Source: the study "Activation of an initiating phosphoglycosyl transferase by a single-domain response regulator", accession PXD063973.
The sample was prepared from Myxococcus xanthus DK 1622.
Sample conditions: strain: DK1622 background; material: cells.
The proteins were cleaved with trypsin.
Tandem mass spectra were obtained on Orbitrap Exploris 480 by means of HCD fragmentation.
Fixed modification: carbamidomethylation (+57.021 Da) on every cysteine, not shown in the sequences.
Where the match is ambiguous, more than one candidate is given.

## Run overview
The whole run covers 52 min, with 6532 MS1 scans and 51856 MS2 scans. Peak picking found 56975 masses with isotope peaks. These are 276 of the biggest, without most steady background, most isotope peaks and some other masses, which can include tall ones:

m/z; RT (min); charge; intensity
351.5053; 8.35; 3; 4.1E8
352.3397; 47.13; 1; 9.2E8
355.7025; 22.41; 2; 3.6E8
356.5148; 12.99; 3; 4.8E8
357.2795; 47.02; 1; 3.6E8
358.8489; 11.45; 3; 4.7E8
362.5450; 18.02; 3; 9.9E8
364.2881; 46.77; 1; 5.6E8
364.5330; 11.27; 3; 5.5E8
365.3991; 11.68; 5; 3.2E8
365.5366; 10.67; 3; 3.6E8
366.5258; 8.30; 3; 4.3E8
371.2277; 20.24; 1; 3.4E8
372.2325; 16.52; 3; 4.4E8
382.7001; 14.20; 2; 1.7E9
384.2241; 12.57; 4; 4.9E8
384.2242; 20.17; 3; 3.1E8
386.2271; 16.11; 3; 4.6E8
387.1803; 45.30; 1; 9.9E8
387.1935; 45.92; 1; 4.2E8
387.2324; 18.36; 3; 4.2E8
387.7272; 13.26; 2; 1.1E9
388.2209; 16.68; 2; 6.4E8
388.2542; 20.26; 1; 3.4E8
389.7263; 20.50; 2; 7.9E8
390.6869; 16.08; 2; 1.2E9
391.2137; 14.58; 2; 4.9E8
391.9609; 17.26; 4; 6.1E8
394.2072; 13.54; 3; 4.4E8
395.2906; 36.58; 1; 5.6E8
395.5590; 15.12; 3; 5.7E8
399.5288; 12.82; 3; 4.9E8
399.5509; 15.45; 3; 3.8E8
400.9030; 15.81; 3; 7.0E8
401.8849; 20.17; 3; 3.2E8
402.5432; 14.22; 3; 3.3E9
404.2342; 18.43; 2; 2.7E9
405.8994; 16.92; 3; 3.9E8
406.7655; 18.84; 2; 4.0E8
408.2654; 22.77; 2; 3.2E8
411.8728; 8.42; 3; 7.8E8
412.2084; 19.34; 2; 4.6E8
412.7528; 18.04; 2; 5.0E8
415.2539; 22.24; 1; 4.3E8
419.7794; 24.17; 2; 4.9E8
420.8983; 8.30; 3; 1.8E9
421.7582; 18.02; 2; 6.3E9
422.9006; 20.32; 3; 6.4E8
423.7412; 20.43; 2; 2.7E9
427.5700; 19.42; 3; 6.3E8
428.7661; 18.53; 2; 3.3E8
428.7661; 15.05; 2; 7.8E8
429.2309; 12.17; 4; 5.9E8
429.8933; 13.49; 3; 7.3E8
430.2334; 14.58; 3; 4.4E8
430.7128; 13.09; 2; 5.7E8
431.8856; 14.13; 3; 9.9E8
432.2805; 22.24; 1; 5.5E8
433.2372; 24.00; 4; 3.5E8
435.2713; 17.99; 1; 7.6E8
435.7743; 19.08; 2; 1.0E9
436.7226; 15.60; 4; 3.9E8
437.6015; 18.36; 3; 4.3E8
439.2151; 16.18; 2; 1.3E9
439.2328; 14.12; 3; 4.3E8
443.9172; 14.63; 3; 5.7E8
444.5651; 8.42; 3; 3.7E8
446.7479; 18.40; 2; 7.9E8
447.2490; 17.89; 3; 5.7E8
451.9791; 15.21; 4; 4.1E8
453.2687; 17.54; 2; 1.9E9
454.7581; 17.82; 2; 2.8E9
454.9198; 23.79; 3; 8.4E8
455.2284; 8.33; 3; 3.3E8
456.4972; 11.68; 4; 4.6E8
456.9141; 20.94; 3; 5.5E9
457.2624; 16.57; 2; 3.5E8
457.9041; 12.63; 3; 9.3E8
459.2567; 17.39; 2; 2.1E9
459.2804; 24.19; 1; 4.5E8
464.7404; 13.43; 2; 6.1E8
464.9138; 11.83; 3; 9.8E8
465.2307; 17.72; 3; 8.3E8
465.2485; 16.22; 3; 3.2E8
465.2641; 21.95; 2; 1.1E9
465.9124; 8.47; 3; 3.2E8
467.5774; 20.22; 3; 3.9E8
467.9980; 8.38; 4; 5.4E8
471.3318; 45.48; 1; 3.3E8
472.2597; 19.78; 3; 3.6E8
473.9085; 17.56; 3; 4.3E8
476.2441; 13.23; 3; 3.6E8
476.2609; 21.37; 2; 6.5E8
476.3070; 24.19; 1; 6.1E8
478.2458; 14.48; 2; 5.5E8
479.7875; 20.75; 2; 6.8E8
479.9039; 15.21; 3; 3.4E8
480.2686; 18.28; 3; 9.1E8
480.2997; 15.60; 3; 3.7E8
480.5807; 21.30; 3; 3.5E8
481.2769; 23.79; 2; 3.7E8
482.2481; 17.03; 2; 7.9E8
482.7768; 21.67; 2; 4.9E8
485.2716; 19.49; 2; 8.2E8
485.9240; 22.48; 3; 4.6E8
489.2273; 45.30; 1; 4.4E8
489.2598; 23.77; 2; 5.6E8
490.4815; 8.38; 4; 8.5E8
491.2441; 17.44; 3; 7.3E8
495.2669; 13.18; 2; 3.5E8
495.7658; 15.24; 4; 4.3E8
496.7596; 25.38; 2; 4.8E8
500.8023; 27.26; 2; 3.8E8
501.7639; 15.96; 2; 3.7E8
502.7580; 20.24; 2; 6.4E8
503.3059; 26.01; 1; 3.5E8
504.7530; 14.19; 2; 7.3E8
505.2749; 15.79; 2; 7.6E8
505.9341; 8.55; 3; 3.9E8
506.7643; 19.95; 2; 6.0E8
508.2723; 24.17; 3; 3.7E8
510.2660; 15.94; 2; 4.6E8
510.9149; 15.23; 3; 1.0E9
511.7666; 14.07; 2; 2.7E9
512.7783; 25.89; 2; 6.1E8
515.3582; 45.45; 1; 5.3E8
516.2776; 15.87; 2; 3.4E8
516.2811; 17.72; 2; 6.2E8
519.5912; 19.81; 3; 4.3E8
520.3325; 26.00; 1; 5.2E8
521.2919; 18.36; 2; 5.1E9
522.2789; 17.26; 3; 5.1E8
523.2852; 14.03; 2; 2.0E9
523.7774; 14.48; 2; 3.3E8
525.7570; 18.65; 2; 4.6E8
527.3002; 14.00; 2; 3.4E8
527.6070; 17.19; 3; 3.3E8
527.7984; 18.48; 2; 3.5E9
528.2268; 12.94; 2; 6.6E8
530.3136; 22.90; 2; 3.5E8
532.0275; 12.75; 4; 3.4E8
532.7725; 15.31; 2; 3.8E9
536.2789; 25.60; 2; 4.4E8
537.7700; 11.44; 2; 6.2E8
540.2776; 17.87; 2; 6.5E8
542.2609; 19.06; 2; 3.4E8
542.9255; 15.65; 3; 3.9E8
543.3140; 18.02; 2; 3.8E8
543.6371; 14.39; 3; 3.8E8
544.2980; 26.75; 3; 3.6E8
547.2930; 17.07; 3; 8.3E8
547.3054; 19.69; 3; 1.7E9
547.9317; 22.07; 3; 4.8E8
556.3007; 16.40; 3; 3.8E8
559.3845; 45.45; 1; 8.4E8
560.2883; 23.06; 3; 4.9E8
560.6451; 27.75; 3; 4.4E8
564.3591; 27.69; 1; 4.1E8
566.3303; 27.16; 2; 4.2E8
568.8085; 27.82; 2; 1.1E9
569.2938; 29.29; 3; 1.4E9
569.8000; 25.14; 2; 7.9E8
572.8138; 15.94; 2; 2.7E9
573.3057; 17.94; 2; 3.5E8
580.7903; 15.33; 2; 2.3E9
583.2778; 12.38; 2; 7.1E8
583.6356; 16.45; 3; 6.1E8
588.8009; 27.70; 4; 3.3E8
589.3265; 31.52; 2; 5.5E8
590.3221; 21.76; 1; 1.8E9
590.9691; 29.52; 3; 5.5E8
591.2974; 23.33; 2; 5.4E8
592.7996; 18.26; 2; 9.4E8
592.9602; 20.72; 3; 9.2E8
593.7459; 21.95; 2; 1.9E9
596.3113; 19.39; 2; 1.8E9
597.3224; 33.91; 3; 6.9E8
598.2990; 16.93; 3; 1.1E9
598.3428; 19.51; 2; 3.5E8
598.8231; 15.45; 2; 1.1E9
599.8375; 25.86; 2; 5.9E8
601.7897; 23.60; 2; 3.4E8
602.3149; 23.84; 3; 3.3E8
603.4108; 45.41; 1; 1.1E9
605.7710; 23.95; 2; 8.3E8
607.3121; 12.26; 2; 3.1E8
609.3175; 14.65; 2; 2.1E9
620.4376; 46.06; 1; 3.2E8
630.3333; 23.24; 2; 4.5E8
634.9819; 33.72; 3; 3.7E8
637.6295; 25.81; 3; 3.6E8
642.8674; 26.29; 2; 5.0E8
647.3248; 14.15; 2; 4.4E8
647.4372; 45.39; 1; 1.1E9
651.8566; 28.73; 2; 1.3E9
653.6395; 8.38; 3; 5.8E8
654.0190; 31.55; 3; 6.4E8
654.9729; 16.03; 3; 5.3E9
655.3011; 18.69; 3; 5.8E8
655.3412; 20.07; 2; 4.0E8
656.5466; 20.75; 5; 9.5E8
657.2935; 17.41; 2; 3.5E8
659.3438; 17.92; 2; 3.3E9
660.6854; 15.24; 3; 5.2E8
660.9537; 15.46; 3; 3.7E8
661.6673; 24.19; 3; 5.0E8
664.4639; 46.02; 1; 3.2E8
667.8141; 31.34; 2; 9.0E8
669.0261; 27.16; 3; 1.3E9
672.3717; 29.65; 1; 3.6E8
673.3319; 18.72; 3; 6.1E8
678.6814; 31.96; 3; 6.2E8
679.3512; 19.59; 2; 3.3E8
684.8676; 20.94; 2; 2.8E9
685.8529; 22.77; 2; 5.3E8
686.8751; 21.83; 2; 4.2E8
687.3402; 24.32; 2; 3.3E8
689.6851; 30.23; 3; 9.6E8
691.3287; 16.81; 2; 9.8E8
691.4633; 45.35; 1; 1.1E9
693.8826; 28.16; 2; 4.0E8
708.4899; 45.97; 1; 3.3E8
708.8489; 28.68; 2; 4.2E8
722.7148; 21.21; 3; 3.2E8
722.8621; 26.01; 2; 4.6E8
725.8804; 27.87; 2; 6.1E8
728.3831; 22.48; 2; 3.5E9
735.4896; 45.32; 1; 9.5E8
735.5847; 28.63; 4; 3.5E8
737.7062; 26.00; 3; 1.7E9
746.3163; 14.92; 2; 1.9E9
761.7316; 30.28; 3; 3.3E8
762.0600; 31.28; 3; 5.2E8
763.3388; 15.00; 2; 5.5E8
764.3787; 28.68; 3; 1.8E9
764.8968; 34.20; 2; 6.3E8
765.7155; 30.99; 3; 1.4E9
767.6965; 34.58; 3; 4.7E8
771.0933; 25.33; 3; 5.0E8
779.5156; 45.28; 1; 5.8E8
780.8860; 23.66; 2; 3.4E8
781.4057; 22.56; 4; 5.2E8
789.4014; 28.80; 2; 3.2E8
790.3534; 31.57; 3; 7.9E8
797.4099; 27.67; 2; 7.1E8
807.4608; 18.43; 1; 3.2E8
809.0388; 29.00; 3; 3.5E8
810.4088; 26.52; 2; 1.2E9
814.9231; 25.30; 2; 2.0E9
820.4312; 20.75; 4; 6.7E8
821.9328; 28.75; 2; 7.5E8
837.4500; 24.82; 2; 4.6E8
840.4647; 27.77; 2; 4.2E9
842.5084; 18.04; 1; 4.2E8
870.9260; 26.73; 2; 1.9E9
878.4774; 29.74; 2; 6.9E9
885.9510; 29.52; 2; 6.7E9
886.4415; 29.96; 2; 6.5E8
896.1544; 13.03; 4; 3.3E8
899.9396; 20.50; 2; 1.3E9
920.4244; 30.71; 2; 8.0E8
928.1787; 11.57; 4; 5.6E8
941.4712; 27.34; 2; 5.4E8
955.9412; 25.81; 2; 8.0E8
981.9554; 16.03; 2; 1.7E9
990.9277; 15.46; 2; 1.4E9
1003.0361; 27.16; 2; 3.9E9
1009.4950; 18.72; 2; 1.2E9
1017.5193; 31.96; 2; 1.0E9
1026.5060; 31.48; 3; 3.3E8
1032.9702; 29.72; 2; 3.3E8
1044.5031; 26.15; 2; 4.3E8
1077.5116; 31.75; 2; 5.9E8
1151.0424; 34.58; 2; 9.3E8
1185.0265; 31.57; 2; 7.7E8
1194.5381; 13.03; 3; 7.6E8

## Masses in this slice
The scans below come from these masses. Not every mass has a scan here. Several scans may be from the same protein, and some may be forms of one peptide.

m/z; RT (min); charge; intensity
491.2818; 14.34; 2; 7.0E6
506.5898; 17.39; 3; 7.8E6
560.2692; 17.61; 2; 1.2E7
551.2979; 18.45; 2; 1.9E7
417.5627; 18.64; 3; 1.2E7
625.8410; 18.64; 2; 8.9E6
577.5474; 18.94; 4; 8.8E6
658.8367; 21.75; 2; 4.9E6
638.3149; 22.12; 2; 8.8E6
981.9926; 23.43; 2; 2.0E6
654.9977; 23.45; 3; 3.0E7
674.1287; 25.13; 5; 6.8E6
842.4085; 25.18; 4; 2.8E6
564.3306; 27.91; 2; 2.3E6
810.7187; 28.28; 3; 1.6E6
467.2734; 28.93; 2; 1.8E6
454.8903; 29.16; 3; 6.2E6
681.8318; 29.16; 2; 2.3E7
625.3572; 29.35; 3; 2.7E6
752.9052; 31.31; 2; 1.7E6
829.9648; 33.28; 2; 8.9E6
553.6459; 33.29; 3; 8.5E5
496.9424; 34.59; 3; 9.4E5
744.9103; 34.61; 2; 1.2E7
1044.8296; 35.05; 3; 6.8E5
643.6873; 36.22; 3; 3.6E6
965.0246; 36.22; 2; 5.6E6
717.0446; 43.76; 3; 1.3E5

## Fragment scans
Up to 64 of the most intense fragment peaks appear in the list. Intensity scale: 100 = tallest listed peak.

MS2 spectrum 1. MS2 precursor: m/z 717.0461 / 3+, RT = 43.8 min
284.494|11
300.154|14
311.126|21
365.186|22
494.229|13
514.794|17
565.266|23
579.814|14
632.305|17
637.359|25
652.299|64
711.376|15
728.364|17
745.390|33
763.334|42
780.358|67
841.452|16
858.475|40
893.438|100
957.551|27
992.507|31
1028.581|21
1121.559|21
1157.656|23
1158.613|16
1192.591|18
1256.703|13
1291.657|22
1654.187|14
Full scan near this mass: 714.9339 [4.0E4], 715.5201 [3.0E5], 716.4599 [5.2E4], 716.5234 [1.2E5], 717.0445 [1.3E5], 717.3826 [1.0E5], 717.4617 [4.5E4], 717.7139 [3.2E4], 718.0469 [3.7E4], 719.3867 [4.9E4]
Interpreted peaks: 893.438 [y8], 780.358 [y7], 652.299 [y6], 763.334 [y7-17], 858.475 [b8], 745.390 [b7], 992.507 [y9], 957.551 [b9], 565.266 [y5], 1291.657 [y12], 365.186 [y3], 1121.559 [y10], 1028.581 [b10], 1192.591 [y11], 632.305 [b6], 728.364 [b7-17], 841.452 [b8-17], 711.376 [p-17(3+)], 300.154 [int(VAE)], 1256.703 [b12], 494.229 [y4]
Likeliest peptide: LFGANELIVAEVLQSAESMK
Probability correct: 99%

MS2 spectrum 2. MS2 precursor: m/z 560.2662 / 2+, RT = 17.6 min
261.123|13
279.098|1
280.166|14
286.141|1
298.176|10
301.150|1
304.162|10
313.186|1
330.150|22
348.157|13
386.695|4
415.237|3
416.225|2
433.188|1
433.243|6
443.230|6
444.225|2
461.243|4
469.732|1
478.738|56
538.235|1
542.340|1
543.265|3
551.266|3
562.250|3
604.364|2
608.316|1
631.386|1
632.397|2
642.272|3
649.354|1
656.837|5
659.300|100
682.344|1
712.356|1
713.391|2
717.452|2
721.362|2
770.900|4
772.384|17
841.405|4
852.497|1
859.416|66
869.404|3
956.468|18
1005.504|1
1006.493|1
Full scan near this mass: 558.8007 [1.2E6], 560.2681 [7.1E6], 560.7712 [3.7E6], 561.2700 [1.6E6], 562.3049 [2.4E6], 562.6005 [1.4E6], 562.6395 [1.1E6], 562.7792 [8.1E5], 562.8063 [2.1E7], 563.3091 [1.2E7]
Interpreted peaks: 659.300 [y5], 859.416 [y7], 478.738 [y8(2+)], 330.150 [y5(2+)], 956.468 [y8], 772.384 [y6], 280.166 [int(PSL-18)], 261.123 [b2], 348.157 [b3], 298.176 [int(PSL)], 304.162 [y2], 443.230 [b4-18], 433.243 [a4], 461.243 [b4], 386.695 [y6(2+)], 841.405 [y7-18], 642.272 [y5-17], 551.266 [p-18(2+)], 562.250 [y4], 469.732 [y8-18(2+)]
Likeliest peptide: YPSLPEEER
Probability correct: 90%

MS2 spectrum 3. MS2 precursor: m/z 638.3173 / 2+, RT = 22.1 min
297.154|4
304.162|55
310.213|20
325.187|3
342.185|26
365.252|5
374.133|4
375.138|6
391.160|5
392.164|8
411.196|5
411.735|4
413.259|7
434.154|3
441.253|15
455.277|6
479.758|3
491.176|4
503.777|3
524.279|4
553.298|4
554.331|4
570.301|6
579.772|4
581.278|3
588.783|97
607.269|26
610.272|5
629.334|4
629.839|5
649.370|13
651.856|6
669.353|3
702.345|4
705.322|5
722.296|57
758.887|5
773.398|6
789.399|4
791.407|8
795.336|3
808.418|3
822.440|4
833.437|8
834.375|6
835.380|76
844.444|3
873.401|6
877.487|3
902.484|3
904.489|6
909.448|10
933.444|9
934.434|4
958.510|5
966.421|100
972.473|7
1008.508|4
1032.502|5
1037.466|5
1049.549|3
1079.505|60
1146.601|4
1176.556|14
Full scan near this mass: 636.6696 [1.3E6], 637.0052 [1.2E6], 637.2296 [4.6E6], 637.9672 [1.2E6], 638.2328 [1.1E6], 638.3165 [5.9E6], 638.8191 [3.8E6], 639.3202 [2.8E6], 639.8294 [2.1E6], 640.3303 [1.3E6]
Interpreted peaks: 966.421 [y8], 588.783 [y10(2+)], 835.380 [y7], 1079.505 [y9], 722.296 [y6], 304.162 [y2], 342.185 [int(PLM)], 607.269 [y5], 310.213 [b3], 441.253 [b4], 1176.556 [y10], 972.473 [b9], 413.259 [a4], 579.772 [y10-18(2+)]
Likeliest peptide: VPLMIDSTDER
Probability correct: 99%

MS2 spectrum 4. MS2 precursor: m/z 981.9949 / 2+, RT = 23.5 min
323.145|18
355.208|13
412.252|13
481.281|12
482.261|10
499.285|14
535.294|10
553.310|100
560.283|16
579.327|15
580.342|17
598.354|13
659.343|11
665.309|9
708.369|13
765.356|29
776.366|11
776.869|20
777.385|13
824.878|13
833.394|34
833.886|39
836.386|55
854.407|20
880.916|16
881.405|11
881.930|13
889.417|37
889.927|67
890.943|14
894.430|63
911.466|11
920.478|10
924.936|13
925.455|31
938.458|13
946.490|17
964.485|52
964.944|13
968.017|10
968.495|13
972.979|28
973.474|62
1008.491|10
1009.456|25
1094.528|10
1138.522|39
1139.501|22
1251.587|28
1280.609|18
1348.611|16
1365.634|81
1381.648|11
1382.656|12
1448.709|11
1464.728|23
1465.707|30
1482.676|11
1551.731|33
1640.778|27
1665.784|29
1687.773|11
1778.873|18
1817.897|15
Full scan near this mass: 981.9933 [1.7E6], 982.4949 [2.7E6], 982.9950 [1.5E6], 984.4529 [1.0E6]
Interpreted peaks: 1365.634 [y11], 889.927 [y15(2+)], 894.430 [y7], 973.474 [p-17(2+)], 1138.522 [y9], 833.394 [y14(2+)], 1551.731 [y13], 1665.784 [y14], 972.979 [p-18(2+)], 1251.587 [y10], 1009.456 [y8], 1778.873 [y15], 946.490 [y16(2+)], 580.342 [b6-18], 1348.611 [y11-17], 880.916 [y15-18(2+)], 579.327 [y4], 499.285 [b5], 824.878 [y14-17(2+)], 598.354 [b6], 708.369 [y5], 412.252 [b4], 481.281 [b5-18], 881.405 [y15-17(2+)], 776.366 [y13(2+)], 482.261 [b5-17]
Likeliest peptide: AIINSVNLEDGEERFEK
Probability correct: 99%

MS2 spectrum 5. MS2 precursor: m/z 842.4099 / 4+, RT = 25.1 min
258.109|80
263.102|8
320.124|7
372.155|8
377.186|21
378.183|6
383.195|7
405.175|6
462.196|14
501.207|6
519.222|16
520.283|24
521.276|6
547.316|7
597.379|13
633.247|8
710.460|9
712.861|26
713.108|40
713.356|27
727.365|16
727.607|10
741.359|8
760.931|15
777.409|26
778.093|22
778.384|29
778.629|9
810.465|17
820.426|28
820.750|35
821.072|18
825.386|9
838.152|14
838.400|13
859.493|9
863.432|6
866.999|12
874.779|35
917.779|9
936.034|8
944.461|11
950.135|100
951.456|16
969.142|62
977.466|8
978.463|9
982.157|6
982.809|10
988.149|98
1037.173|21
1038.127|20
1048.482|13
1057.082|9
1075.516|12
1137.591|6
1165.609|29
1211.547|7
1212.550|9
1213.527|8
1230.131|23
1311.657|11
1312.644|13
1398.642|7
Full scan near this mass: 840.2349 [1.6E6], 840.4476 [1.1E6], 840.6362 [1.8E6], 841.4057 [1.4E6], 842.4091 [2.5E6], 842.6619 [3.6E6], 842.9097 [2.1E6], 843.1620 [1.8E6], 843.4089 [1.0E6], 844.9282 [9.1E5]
Interpreted peaks: 950.135 [y24(3+)], 988.149 [y26(3+)], 258.109 [b3], 969.142 [y25(3+)], 874.779 [y22(3+)], 1165.609 [y20(2+)], 820.426 [y21(3+)], 777.409 [y20(3+)], 1230.131 [y21(2+)], 1037.173 [y27(3+)], 810.465 [y14(2+)], 519.222 [b6], 760.931 [y13(2+)], 462.196 [b5], 838.152 [p-17(4+)], 838.400 [p-17(4+) isotope], 866.999 [y15(2+)], 1075.516 [y28(3+)], 1311.657 [y22(2+)], 917.779 [y23(3+)], 1057.082 [y18(2+)], 1213.527 [b22-17(2+)], 263.102 [int(DF)], 320.124 [int(DFG)], 405.175 [b4], 501.207 [b6-18]
Likeliest peptide: AADFGGPEYEGCNEHLVLTRPELVESIHAR
Probability correct: 90%

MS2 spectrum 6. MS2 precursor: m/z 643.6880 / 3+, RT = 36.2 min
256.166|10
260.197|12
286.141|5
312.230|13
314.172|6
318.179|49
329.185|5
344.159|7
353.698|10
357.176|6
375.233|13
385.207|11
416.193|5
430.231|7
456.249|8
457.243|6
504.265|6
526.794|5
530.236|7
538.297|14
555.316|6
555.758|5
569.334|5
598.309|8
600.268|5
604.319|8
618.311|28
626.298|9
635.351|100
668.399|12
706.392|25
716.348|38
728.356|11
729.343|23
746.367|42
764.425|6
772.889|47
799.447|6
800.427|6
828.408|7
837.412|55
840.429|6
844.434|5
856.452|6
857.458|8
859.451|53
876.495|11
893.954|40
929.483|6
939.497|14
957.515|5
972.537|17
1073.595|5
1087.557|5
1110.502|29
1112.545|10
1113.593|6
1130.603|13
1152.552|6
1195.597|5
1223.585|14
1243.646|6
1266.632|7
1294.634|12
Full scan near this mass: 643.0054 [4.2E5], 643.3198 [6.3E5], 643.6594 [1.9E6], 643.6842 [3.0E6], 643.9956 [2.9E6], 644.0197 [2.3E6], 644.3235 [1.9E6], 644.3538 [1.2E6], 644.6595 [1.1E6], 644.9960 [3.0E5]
Interpreted peaks: 859.451 [y7], 746.367 [y6], 618.311 [y5], 729.343 [y6-17], 972.537 [y8], 939.497 [b10-18], 312.230 [b3], 1130.603 [y10], 668.399 [b7], 260.197 [y2], 385.207 [int(VLDG)], 728.356 [y6-18], 430.231 [y7(2+)], 856.452 [b9], 504.265 [y4], 799.447 [b8], 1113.593 [y10-17], 1243.646 [y11-18], 357.176 [int(LDGA)], 1073.595 [y9], 957.515 [b10], 286.141 [int(LDG)]
Likeliest peptide: VLVLDGAMGTLLQNEDLK
Probability correct: 90%

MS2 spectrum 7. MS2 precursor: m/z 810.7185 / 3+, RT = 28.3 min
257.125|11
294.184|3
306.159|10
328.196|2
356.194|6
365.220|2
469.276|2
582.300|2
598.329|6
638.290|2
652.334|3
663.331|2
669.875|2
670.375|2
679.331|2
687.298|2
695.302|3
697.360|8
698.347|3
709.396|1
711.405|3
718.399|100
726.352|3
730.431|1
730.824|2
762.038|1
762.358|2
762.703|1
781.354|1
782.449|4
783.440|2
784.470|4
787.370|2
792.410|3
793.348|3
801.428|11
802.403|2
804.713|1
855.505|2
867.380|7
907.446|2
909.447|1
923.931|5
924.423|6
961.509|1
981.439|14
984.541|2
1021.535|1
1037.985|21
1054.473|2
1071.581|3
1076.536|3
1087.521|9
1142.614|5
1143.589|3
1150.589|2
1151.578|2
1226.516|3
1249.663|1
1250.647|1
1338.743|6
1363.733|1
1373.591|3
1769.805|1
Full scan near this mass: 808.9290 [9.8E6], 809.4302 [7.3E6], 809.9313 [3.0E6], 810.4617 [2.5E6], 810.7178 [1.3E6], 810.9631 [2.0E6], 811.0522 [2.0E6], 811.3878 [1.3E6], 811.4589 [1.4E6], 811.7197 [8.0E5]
Interpreted peaks: 1037.985 [y17(2+)], 981.439 [y16(2+)], 257.125 [b3], 306.159 [y2], 1087.521 [y18(2+)], 867.380 [y14(2+)], 356.194 [b4], 923.931 [y15(2+)], 695.302 [y11(2+)], 328.196 [a4], 787.370 [y13(2+)], 1054.473 [b19-17(2+)], 730.824 [y12(2+)], 469.276 [b5], 638.290 [y10(2+)], 804.713 [p-18(3+)]
Likeliest peptide: GAQVIDICLANPDRDELEDMR
Probability correct: 99%
Likely interfering peptide: ALPPVASEAPVASALAR/2 at m/z 810.46, with 784.470 [y8], 855.505 [y9], 1071.581 [y11], 1142.614 [y12], 1338.743 [y14]

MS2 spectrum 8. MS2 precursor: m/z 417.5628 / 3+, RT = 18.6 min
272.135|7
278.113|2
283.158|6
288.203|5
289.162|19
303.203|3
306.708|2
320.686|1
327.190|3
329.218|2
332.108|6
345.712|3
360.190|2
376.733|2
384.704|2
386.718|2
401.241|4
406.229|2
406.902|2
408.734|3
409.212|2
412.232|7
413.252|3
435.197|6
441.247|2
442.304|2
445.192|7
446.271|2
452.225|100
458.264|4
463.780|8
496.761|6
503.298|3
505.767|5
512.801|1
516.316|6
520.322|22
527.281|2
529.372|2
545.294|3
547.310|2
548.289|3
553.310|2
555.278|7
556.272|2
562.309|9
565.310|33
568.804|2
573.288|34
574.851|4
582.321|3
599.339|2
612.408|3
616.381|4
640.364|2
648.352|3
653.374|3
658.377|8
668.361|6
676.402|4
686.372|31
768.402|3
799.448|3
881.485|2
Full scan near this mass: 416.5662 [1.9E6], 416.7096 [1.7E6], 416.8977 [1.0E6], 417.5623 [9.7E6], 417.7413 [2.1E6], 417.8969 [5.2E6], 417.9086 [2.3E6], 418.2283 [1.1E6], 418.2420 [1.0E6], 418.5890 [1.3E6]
Interpreted peaks: 452.225 [y3], 573.288 [b5], 565.310 [y4], 686.372 [b6], 289.162 [y2], 658.377 [a6], 272.135 [y2-17], 555.278 [b5-18], 445.192 [int(LSED)], 668.361 [b6-18], 435.197 [y3-17], 332.108 [int(SED)], 283.158 [y4(2+)], 458.264 [b4], 545.294 [a5], 329.218 [b3], 278.113 [int(YN)]
Likeliest peptide: KLSEDLLYNR
Probability correct: 99%

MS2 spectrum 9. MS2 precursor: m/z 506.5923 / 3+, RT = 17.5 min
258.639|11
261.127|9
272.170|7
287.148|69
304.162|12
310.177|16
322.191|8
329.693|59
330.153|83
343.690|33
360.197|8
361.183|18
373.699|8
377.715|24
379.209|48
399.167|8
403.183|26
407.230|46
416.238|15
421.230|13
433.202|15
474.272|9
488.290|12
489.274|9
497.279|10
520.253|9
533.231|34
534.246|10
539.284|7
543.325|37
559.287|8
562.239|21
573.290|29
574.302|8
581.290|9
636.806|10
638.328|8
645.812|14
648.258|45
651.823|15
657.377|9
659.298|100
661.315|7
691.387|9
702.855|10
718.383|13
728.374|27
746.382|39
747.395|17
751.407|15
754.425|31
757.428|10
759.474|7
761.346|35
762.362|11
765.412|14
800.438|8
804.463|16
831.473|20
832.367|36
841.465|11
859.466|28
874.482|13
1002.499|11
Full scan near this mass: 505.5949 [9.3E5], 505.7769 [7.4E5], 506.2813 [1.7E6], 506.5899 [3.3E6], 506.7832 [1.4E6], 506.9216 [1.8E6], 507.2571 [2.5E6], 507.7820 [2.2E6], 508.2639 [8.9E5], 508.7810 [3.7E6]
Relative to scan 2, this peptide measures about 398.24 Da heavier. Recurring here: scan 2's y2, y4, y5 and y5(2+). Shifted by that mass: that scan's b3 to 746.382 (b6 here), b4 to 859.466 (b7 here).
Interpreted peaks: 659.298 [y5], 330.153 [y5(2+)], 746.382 [b6], 859.466 [b7], 728.374 [b6-18], 562.239 [y4], 831.473 [a7], 433.202 [y3], 421.230 [b7-18(2+)], 718.383 [a6], 304.162 [y2], 841.465 [b7-18], 373.699 [b6(2+)], 638.328 [y10(2+)]
Likeliest peptide: LERYPSLPEEER
Probability correct: 99%
Likely interfering peptide: HGAHLGIALDGDADR/3 at m/z 506.58, with 361.183 [y3], 403.183 [b4], 533.231 [y5], 573.290 [b6], 648.258 [y6], 761.346 [y7]

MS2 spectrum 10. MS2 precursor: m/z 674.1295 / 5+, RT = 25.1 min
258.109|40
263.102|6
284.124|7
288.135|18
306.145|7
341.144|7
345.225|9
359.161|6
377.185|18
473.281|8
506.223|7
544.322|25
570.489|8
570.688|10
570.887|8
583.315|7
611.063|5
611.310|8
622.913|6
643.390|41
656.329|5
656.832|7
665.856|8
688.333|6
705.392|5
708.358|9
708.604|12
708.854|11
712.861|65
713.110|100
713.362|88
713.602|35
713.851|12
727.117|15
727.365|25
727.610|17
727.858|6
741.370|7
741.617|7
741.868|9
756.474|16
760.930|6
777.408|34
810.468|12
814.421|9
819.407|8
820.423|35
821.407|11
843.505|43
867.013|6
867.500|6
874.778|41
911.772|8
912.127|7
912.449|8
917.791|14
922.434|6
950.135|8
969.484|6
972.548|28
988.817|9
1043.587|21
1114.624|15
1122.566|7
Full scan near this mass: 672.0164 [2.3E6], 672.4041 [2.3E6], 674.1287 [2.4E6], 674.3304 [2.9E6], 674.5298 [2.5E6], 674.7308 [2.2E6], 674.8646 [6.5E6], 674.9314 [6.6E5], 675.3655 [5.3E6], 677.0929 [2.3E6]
Same neutral mass as scan 5, in a different charge state and at about the same time. The peaks in common include that scan's y13(2+), y14(2+), y15(2+), y20(3+), y21(3+), y22(3+), y23(3+) and y24(3+).
Interpreted peaks: 874.778 [y22(3+)], 258.109 [b3], 820.423 [y21(3+)], 777.408 [y20(3+)], 917.791 [y23(3+)], 810.468 [y14(2+)], 950.135 [y24(3+)], 867.013 [y15(2+)], 760.930 [y13(2+)]
Likeliest peptide: AADFGGPEYEGCNEHLVLTRPELVESIHAR
Probability correct: 90%
Likely interfering peptide: FSAAESIVAQGIR/2 at m/z 674.87, with 306.145 [b3], 345.225 [y3], 377.185 [b4], 473.281 [y4], 506.223 [b5], 544.322 [y5], 643.390 [y6], 756.474 [y7], 843.505 [y8], 972.548 [y9], 1043.587 [y10], 1114.624 [y11]

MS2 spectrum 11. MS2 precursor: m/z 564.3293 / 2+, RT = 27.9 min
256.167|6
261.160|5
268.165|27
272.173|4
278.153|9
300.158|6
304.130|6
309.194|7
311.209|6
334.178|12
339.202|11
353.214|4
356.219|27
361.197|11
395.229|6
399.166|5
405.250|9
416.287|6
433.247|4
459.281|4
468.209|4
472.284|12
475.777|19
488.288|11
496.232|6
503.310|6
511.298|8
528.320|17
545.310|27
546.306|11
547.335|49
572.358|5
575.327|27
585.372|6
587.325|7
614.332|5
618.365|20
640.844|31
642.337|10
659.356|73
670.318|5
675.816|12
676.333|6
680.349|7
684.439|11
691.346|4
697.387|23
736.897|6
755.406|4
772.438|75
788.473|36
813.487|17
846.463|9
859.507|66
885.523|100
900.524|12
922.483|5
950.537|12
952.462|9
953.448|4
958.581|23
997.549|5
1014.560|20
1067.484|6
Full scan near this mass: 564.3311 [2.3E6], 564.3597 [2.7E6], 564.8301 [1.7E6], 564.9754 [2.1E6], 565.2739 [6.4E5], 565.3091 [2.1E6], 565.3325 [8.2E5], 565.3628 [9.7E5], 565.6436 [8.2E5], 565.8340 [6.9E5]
Interpreted peaks: 885.523 [y8], 772.438 [y7], 659.356 [y6], 356.219 [b3], 268.165 [int(GPL)], 545.310 [y5], 1014.560 [y9], 488.288 [y4], 642.337 [y6-17], 278.153 [y2], 997.549 [y9-17], 755.406 [y7-17]
Likeliest peptide: LEIINGPLMK
Probability correct: 99%

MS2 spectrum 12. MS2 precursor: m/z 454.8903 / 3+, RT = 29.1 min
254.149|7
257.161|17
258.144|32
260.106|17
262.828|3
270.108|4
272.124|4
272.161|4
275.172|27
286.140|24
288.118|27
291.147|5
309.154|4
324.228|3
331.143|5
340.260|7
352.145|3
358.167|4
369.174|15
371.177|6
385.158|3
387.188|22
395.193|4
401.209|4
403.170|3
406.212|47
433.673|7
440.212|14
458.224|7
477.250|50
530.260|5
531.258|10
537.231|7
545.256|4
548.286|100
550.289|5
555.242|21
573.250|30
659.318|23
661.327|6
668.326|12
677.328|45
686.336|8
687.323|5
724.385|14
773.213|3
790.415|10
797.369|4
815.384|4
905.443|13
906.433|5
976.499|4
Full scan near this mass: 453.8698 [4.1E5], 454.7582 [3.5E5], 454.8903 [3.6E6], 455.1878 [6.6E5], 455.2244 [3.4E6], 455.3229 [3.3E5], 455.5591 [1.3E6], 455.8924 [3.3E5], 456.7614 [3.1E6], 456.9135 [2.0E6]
Interpreted peaks: 548.286 [y5], 477.250 [y4], 406.212 [y3], 677.328 [y6], 258.144 [a3], 573.250 [b6], 288.118 [int(TAD)], 275.172 [y2], 286.140 [b3], 659.318 [y6-18], 387.188 [b4], 555.242 [b6-18], 260.106 [int(MQ)], 257.161 [y2-18], 369.174 [b4-18], 440.212 [b5-18], 905.443 [y8], 668.326 [b7-18], 790.415 [y7], 531.258 [y5-17], 686.336 [b7], 254.149 [int(GLT-18)], 458.224 [b5], 331.143 [int(AMQ)], 530.260 [y10-18(2+)], 815.384 [b8], 545.256 [a6], 272.124 [int(EAA)], 272.161 [int(GLT)], 270.108 [int(TAD-18)], 797.369 [b8-18]
Likeliest peptide: DGLTADLEAAMQK
Probability correct: 99%

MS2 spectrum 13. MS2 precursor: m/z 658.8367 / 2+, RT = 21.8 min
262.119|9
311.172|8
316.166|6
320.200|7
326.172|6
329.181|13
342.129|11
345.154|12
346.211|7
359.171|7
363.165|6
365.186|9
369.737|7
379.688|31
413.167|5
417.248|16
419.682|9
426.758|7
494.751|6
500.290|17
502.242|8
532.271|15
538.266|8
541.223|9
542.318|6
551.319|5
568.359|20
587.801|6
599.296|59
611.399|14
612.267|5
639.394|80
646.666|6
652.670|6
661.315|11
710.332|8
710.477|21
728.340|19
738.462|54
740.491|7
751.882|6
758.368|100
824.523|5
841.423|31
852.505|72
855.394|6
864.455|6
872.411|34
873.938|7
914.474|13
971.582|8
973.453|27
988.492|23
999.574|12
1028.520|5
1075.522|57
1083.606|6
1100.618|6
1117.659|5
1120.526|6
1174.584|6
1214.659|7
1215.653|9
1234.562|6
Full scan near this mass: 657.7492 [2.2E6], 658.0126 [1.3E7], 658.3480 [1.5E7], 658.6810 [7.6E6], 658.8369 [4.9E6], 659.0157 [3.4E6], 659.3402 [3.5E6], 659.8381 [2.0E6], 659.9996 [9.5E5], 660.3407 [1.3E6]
Interpreted peaks: 599.296 [y5], 1075.522 [y9], 841.423 [y7], 988.492 [y8], 728.340 [y6], 329.181 [b4], 365.186 [y3], 710.332 [y6-18], 311.172 [b4-18], 502.242 [y4], 538.266 [y9(2+)], 494.751 [y8(2+)], 1174.584 [y10], 587.801 [y10(2+)]
Likeliest peptide: AAVSFLEPHMSK
Probability correct: 99%
Likely interfering peptide: RLLAGGAVNFTNPEDAQAK/3 at m/z 658.01, with 346.211 [y3], 417.248 [y4], 532.271 [y5], 568.359 [b6], 639.394 [b7], 661.315 [y6], 738.462 [b8], 758.368 [y7], 852.505 [b9], 872.411 [y8], 973.453 [y9], 999.574 [b10], 1100.618 [b11], 1120.526 [y10], 1214.659 [b12], 1234.562 [y11]

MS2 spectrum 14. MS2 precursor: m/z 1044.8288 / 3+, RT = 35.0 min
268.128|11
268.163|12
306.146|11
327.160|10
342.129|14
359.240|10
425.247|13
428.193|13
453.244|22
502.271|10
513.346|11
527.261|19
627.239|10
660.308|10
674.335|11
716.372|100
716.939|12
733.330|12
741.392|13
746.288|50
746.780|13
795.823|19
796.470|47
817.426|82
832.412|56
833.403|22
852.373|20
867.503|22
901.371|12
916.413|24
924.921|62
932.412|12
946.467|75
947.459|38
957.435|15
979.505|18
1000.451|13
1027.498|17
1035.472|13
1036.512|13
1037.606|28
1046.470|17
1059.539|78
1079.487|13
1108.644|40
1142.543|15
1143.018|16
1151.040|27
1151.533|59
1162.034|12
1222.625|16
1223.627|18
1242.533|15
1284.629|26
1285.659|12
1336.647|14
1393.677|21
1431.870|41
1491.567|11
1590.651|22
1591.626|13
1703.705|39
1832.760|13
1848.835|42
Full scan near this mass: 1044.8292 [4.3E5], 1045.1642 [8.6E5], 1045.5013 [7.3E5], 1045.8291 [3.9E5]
Interpreted peaks: 716.372 [y6], 817.426 [y7], 1059.539 [y9], 946.467 [y8], 924.921 [y16(2+)], 1151.533 [y21(2+) isotope], 832.412 [b8], 1848.835 [y16], 1151.040 [y21(2+)], 1284.629 [b13], 916.413 [y16-17(2+)], 453.244 [int(PNAGL)], 1393.677 [y12], 527.261 [int(PVACV)], 1223.627 [y10 isotope], 1222.625 [y10], 1142.543 [y21-17(2+)], 1336.647 [y11], 342.129 [int(PDE)], 428.193 [int(PVAC)], 268.163 [int(PVA)], 733.330 [b7], 306.146 [b3], 359.240 [y3], 627.239 [int(PDENGN)], 660.308 [y11-17(2+)], 502.271 [b5]
Likeliest peptide: SAFPVACVPNAGLPDENGNYLETPEMLAR
Probability correct: 90%

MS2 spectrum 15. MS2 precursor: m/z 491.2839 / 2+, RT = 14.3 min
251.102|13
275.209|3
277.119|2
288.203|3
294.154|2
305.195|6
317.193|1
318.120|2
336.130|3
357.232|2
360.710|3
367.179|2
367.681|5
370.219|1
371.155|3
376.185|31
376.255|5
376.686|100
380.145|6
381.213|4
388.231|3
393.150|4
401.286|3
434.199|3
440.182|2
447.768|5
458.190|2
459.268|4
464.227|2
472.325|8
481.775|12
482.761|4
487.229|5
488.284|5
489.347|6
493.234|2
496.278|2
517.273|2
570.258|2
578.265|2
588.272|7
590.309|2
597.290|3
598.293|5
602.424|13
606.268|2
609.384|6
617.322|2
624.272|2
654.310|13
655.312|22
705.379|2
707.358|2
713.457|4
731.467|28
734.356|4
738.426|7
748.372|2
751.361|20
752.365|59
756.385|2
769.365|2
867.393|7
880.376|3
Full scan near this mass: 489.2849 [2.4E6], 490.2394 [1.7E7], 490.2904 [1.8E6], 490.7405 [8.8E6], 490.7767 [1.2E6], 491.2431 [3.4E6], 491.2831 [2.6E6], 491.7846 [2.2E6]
Interpreted peaks: 731.467 [y6], 251.102 [b2], 602.424 [y5], 380.145 [b3], 376.255 [y3], 447.768 [y7(2+)], 713.457 [y6-18], 275.209 [y2], 357.232 [y6-18(2+)], 707.358 [b6], 493.234 [b4]
Likeliest peptide: SYELLTKK
Probability correct: 99%
Likely interfering peptide: EIEHAILR/2 at m/z 490.78, with 288.203 [y2], 401.286 [y3], 472.325 [y4], 609.384 [y5], 738.426 [y6]

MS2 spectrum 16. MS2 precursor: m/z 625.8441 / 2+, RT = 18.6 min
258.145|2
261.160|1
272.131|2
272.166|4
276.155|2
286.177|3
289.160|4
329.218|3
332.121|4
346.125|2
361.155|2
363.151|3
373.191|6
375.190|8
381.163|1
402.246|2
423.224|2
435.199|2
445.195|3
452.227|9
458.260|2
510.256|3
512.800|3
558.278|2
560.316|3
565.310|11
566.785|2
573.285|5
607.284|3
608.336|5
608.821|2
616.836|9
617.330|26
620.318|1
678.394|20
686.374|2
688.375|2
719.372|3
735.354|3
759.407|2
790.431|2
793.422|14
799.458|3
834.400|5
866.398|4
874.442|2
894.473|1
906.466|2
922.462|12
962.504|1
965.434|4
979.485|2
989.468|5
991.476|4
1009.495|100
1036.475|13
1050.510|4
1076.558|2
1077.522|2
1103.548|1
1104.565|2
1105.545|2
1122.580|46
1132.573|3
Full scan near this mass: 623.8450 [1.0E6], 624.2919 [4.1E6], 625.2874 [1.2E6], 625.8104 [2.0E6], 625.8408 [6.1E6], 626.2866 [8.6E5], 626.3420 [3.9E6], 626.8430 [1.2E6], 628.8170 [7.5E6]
Same neutral mass as scan 8, at another charge and at about the same time. The peaks in common include scan 8's b3, b4, b5, b6, y2, y3 and y4.
Interpreted peaks: 1009.495 [y8], 1122.580 [y9], 617.330 [p-17(2+)], 678.394 [y5], 793.422 [y6], 922.462 [y7], 565.310 [y4], 452.227 [y3], 616.836 [p-18(2+)], 573.285 [b5], 991.476 [y8-18], 289.160 [y2], 799.458 [b7], 329.218 [b3], 445.195 [int(LSED)], 458.260 [b4], 686.374 [b6], 1104.565 [y9-18], 435.199 [y3-17], 1105.545 [y9-17], 1076.558 [b9]
Likeliest peptide: KLSEDLLYNR
Probability correct: 90%
Likely interfering peptide: TIAMDSTEGLGR/2 at m/z 625.81, with 286.177 [b3], 402.246 [y4], 719.372 [y7], 834.400 [y8], 965.434 [y9], 1036.475 [y10]

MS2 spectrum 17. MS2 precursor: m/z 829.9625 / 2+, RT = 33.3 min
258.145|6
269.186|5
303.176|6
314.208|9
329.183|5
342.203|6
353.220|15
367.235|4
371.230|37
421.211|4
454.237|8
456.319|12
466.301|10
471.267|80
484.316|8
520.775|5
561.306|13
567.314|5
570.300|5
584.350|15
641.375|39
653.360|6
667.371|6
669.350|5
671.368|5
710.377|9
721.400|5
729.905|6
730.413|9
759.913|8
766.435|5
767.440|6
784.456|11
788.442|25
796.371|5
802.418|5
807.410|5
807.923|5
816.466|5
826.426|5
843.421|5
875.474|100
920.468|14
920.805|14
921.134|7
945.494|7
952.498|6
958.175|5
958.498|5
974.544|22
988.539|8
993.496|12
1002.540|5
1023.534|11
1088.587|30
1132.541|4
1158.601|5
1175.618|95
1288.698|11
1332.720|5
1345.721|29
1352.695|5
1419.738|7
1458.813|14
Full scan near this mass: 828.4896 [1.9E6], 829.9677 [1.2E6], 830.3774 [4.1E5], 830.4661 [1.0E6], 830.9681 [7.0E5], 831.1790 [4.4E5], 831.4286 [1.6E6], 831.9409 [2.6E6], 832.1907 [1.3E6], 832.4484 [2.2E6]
Interpreted peaks: 875.474 [y9], 1175.618 [y12], 471.267 [y5], 641.375 [y7], 371.230 [b4], 1088.587 [y11], 1345.721 [y14], 788.442 [y8], 974.544 [y10], 584.350 [y6], 353.220 [b4-18], 1458.813 [y15], 456.319 [a5], 784.456 [b8], 1288.698 [y13], 466.301 [b5-18], 314.208 [b3], 730.413 [y15(2+) isotope], 484.316 [b5], 454.237 [y5-17], 303.176 [y3], 767.440 [b8-17], 258.145 [int(GIS)], 667.371 [b7-18], 729.905 [y15(2+)], 1158.601 [y12-17], 721.400 [y15-17(2+)]
Likeliest peptide: TVLGISNVSFGLPAAGR
Probability correct: 99%

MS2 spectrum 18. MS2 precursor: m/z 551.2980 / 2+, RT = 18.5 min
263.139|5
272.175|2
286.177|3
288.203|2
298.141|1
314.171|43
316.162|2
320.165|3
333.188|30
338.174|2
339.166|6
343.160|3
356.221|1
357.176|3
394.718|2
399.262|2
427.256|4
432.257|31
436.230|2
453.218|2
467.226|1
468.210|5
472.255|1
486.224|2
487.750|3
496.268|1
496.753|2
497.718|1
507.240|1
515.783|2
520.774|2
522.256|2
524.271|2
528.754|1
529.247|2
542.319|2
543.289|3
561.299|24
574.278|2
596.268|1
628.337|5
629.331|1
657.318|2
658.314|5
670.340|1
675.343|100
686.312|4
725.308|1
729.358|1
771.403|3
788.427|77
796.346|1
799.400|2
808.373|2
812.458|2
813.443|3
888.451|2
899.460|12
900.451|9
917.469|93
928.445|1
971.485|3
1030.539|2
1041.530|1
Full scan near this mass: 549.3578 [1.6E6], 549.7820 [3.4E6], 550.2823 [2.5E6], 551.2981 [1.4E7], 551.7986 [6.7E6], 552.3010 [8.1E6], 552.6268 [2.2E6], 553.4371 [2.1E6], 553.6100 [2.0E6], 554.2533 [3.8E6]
Interpreted peaks: 675.343 [y6], 917.469 [y8], 788.427 [y7], 314.171 [b3], 432.257 [y4], 333.188 [y3], 561.299 [y5], 899.460 [y8-18], 900.451 [y8-17], 339.166 [int(EIN-18)], 658.314 [y6-17], 427.256 [b4], 357.176 [int(EIN)], 543.289 [y5-18], 343.160 [int(NEV)], 286.177 [a3], 771.403 [y7-17], 399.262 [a4], 316.162 [y3-17], 394.718 [y7(2+)], 338.174 [y6(2+)], 524.271 [b5-17], 515.783 [y9(2+)], 670.340 [b6], 356.221 [int(LEI)]
Likeliest peptide: ALEINEVSAR
Probability correct: 99%

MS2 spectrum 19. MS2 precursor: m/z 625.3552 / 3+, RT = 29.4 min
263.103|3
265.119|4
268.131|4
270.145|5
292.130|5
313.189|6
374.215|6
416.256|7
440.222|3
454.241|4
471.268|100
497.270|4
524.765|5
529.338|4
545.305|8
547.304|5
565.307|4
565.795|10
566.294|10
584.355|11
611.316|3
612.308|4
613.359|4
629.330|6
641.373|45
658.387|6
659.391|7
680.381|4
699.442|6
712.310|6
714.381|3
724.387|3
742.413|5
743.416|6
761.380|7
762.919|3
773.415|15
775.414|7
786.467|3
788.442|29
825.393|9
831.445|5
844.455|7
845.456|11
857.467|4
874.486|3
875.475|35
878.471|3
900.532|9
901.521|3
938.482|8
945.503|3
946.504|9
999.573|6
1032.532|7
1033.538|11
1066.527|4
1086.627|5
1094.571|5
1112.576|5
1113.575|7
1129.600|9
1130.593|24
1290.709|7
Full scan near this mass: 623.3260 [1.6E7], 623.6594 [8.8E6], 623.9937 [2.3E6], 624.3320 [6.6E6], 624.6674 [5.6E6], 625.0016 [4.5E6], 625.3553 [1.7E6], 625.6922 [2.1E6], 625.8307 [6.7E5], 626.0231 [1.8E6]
Against scan 17, this peptide measures about 215.13 Da heavier. Shared peaks include that scan's y5, y6, y7, y8 and y9. Moved by the same mass: scan 17's b3 to 529.338 (b5 here), b5 to 699.442 (b7 here), b8 to 999.573 (b10 here).
Interpreted peaks: 471.268 [y5], 641.373 [y7], 875.475 [y9], 788.442 [y8], 584.355 [y6], 900.532 [b9], 1290.709 [b13], 416.256 [b4], 374.215 [y4], 999.573 [b10], 699.442 [b7], 1086.627 [b11], 742.413 [b15-17(2+)], 292.130 [int(SFG)], 454.241 [y5-17], 857.467 [y9-18], 529.338 [b5], 786.467 [b8]
Likeliest peptide: SKTVLGISNVSFGLPAAGR
Probability correct: 99%
Likely interfering peptide: TALSAANLPSTADLEQLR/3 at m/z 624.33, with 545.305 [y4], 629.330 [b7], 658.387 [y5], 773.415 [y6], 844.455 [y7], 945.503 [y8], 1032.532 [y9]

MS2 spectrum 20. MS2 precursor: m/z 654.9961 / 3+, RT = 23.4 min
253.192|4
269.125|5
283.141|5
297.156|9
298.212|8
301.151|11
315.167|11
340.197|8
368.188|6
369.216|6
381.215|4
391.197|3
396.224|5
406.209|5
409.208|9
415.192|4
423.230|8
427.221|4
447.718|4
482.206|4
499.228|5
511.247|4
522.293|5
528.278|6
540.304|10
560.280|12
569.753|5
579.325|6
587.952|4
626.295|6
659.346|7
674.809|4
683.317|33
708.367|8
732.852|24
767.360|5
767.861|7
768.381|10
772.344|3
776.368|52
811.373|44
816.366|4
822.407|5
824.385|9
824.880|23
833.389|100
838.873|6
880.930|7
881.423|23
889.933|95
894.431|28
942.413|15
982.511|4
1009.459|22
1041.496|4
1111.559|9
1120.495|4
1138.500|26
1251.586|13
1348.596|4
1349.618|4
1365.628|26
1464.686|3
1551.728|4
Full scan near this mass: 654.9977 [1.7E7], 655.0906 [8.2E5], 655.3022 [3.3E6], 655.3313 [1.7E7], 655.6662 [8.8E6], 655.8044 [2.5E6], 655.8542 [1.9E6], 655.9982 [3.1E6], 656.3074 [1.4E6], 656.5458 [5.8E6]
Same neutral mass as scan 4, in a different charge state and at about the same time. Shared peaks include that scan's y8, y9, y10, y11, y13, y13(2+), y14(2+) and y15(2+).
Interpreted peaks: 833.389 [y14(2+)], 889.933 [y15(2+)], 776.368 [y13(2+)], 683.317 [y11(2+)], 894.431 [y7], 1138.500 [y9], 1365.628 [y11], 732.852 [y12(2+)], 824.880 [y14-17(2+)], 881.423 [y15-17(2+)], 1009.459 [y8], 1251.586 [y10], 301.151 [int(NSV)], 315.167 [int(INS)], 824.385 [y14-18(2+)], 297.156 [int(INS-18)], 298.212 [b3], 708.367 [y5], 767.861 [y13-17(2+)], 880.930 [y15-18(2+)], 579.325 [y4], 626.295 [y10(2+)], 283.141 [int(NSV-18)], 767.360 [y13-18(2+)], 569.753 [y9(2+)], 447.718 [y7(2+)], 1348.596 [y11-17], 1120.495 [y9-18], 415.192 [int(EER)], 674.809 [y11-17(2+)], 1551.728 [y13], 1464.686 [y12]
Likeliest peptide: AIINSVNLEDGEERFEK
Probability correct: 99%
Likely interfering peptide: GPNVMPGYFGDR/2 at m/z 655.30, with 269.125 [b3], 811.373 [y7], 816.366 [b8], 942.413 [y8]

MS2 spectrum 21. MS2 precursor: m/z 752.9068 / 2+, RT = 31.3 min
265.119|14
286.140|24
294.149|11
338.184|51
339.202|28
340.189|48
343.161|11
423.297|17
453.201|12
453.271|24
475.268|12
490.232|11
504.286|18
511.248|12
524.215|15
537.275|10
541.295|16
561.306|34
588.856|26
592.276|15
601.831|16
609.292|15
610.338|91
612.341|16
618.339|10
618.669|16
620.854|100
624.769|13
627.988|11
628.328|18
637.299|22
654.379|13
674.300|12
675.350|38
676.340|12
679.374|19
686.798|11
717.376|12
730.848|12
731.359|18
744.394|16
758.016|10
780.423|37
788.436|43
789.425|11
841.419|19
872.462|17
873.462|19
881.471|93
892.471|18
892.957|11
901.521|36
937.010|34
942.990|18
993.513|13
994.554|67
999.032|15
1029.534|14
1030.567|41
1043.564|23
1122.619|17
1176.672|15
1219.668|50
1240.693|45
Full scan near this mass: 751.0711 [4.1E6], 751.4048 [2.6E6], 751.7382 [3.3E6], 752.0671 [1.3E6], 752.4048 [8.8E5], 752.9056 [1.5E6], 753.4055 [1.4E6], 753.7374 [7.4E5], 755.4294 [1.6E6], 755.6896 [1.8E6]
Interpreted peaks: 620.854 [y11(2+)], 338.184 [y6(2+)], 340.189 [int(PLE)], 1240.693 [y11], 788.436 [y7], 1030.567 [y9], 675.350 [y6], 901.521 [y8], 561.306 [y5], 588.856 [y11-64(2+)], 453.271 [int(PLEI)], 504.286 [y4], 612.341 [y11-17(2+)], 744.394 [p-17(2+)], 265.119 [b2], 717.376 [b6], 294.149 [y2]
Likeliest peptide: YTPLEIINGPLM[Oxidation]K
Probability correct: 99%

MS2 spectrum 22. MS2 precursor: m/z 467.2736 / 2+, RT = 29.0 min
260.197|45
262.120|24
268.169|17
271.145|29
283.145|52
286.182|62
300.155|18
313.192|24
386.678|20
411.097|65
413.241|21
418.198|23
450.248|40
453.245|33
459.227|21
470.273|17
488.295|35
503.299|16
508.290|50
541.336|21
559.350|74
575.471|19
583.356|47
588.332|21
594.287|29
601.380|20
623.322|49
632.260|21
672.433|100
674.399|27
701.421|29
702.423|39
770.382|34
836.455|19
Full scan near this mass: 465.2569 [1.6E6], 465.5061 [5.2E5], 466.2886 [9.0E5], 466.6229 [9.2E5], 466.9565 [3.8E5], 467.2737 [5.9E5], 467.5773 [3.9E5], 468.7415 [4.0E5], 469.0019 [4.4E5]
Interpreted peaks: 672.433 [y6], 559.350 [y5], 260.197 [y2], 262.120 [b2], 413.241 [int(LEAV)], 541.336 [y5-18], 300.155 [int(EAV)]
Likeliest peptide: NFLEAVIK
Probability correct: 90%
Likely interfering peptide: KGLGNILLEQALK/3 at m/z 466.29, with 470.273 [b5], 583.356 [b6], 588.332 [y5], 701.421 [y6]

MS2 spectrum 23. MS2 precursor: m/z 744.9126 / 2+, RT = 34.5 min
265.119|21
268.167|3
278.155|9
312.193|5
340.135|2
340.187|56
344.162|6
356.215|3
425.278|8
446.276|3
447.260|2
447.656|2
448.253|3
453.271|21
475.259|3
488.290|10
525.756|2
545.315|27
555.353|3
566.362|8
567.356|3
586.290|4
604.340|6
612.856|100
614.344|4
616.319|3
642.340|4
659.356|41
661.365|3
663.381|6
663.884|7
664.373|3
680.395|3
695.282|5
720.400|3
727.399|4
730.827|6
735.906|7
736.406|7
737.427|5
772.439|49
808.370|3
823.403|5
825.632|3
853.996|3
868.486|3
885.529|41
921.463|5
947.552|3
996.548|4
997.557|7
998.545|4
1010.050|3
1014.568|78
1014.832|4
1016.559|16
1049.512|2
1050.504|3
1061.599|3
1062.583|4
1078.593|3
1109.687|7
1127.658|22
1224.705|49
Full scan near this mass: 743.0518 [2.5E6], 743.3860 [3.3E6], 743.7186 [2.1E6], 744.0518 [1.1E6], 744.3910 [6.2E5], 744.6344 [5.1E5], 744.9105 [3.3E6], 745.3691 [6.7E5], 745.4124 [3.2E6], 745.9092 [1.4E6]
Against scan 21, the neutral mass is about 15.99 Da lighter. Recurring here: scan 21's b2. Shifted by that mass: that scan's y2 to 278.155, y4 to 488.290, y5 to 545.315, y6 to 659.356, y7 to 772.439.
Interpreted peaks: 612.856 [y11(2+)], 1014.568 [y9], 340.187 [int(PLE)], 1224.705 [y11], 772.439 [y7], 885.529 [y8], 659.356 [y6], 545.315 [y5], 1127.658 [y10], 265.119 [b2], 453.271 [int(PLEI)], 488.290 [y4], 278.155 [y2], 736.406 [p-17(2+)], 663.884 [y12(2+) isotope], 735.906 [p-18(2+)], 663.381 [y12(2+)], 604.340 [y11-17(2+)], 344.162 [b3-18], 312.193 [int(TPL)], 996.548 [y9-18], 586.290 [b5-18], 642.340 [y6-17], 680.395 [int(PLEIIN)], 268.167 [int(GPL)], 475.259 [b4], 447.260 [a4]
Likeliest peptide: YTPLEIINGPLMK
Probability correct: 99%

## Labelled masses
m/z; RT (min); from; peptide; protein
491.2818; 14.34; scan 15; SYELLTKK; metH
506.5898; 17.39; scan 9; LERYPSLPEEER; metH
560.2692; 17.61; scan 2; YPSLPEEER; metH
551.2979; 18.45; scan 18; ALEINEVSAR; metH
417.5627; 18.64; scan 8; KLSEDLLYNR; metH
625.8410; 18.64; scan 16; KLSEDLLYNR; metH
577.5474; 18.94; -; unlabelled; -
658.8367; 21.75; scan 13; AAVSFLEPHMSK; metH
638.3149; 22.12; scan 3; VPLMIDSTDER; metH
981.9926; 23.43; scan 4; AIINSVNLEDGEERFEK; metH
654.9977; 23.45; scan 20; AIINSVNLEDGEERFEK; metH
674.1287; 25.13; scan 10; AADFGGPEYEGCNEHLVLTRPELVESIHAR; metH
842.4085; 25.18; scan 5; AADFGGPEYEGCNEHLVLTRPELVESIHAR; metH
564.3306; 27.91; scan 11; LEIINGPLMK; metH
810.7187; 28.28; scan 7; GAQVIDICLANPDRDELEDMR; metH
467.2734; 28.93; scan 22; NFLEAVIK; metH
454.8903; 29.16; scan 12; DGLTADLEAAMQK; metH
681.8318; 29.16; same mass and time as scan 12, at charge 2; DGLTADLEAAMQK; metH
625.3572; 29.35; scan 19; SKTVLGISNVSFGLPAAGR; metH
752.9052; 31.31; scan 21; YTPLEIINGPLM[Oxidation]K; metH
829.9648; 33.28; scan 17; TVLGISNVSFGLPAAGR; metH
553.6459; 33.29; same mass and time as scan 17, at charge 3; TVLGISNVSFGLPAAGR; metH
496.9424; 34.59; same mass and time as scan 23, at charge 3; YTPLEIINGPLMK; metH
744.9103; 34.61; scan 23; YTPLEIINGPLMK; metH
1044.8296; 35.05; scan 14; SAFPVACVPNAGLPDENGNYLETPEMLAR; metH
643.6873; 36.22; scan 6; VLVLDGAMGTLLQNEDLK; metH
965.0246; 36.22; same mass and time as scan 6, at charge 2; VLVLDGAMGTLLQNEDLK; metH
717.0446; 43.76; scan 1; LFGANELIVAEVLQSAESMK; metH

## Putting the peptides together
- Scans 1, 2, 3, 4, 5, 6, 7, 8, 9, 10, 11, 12, 13, 14, 15, 16, 17, 18, 19, 20, 21, 22 and 23: 19 peptides of Methionine synthase (metH, Q1DAW7). These scans cover residues 12-59, 89-98, 244-272, 372-400, 404-414, 427-443, 479-486, 531-549, 575-596, 637-662 and 670-701 of its 1152 residues.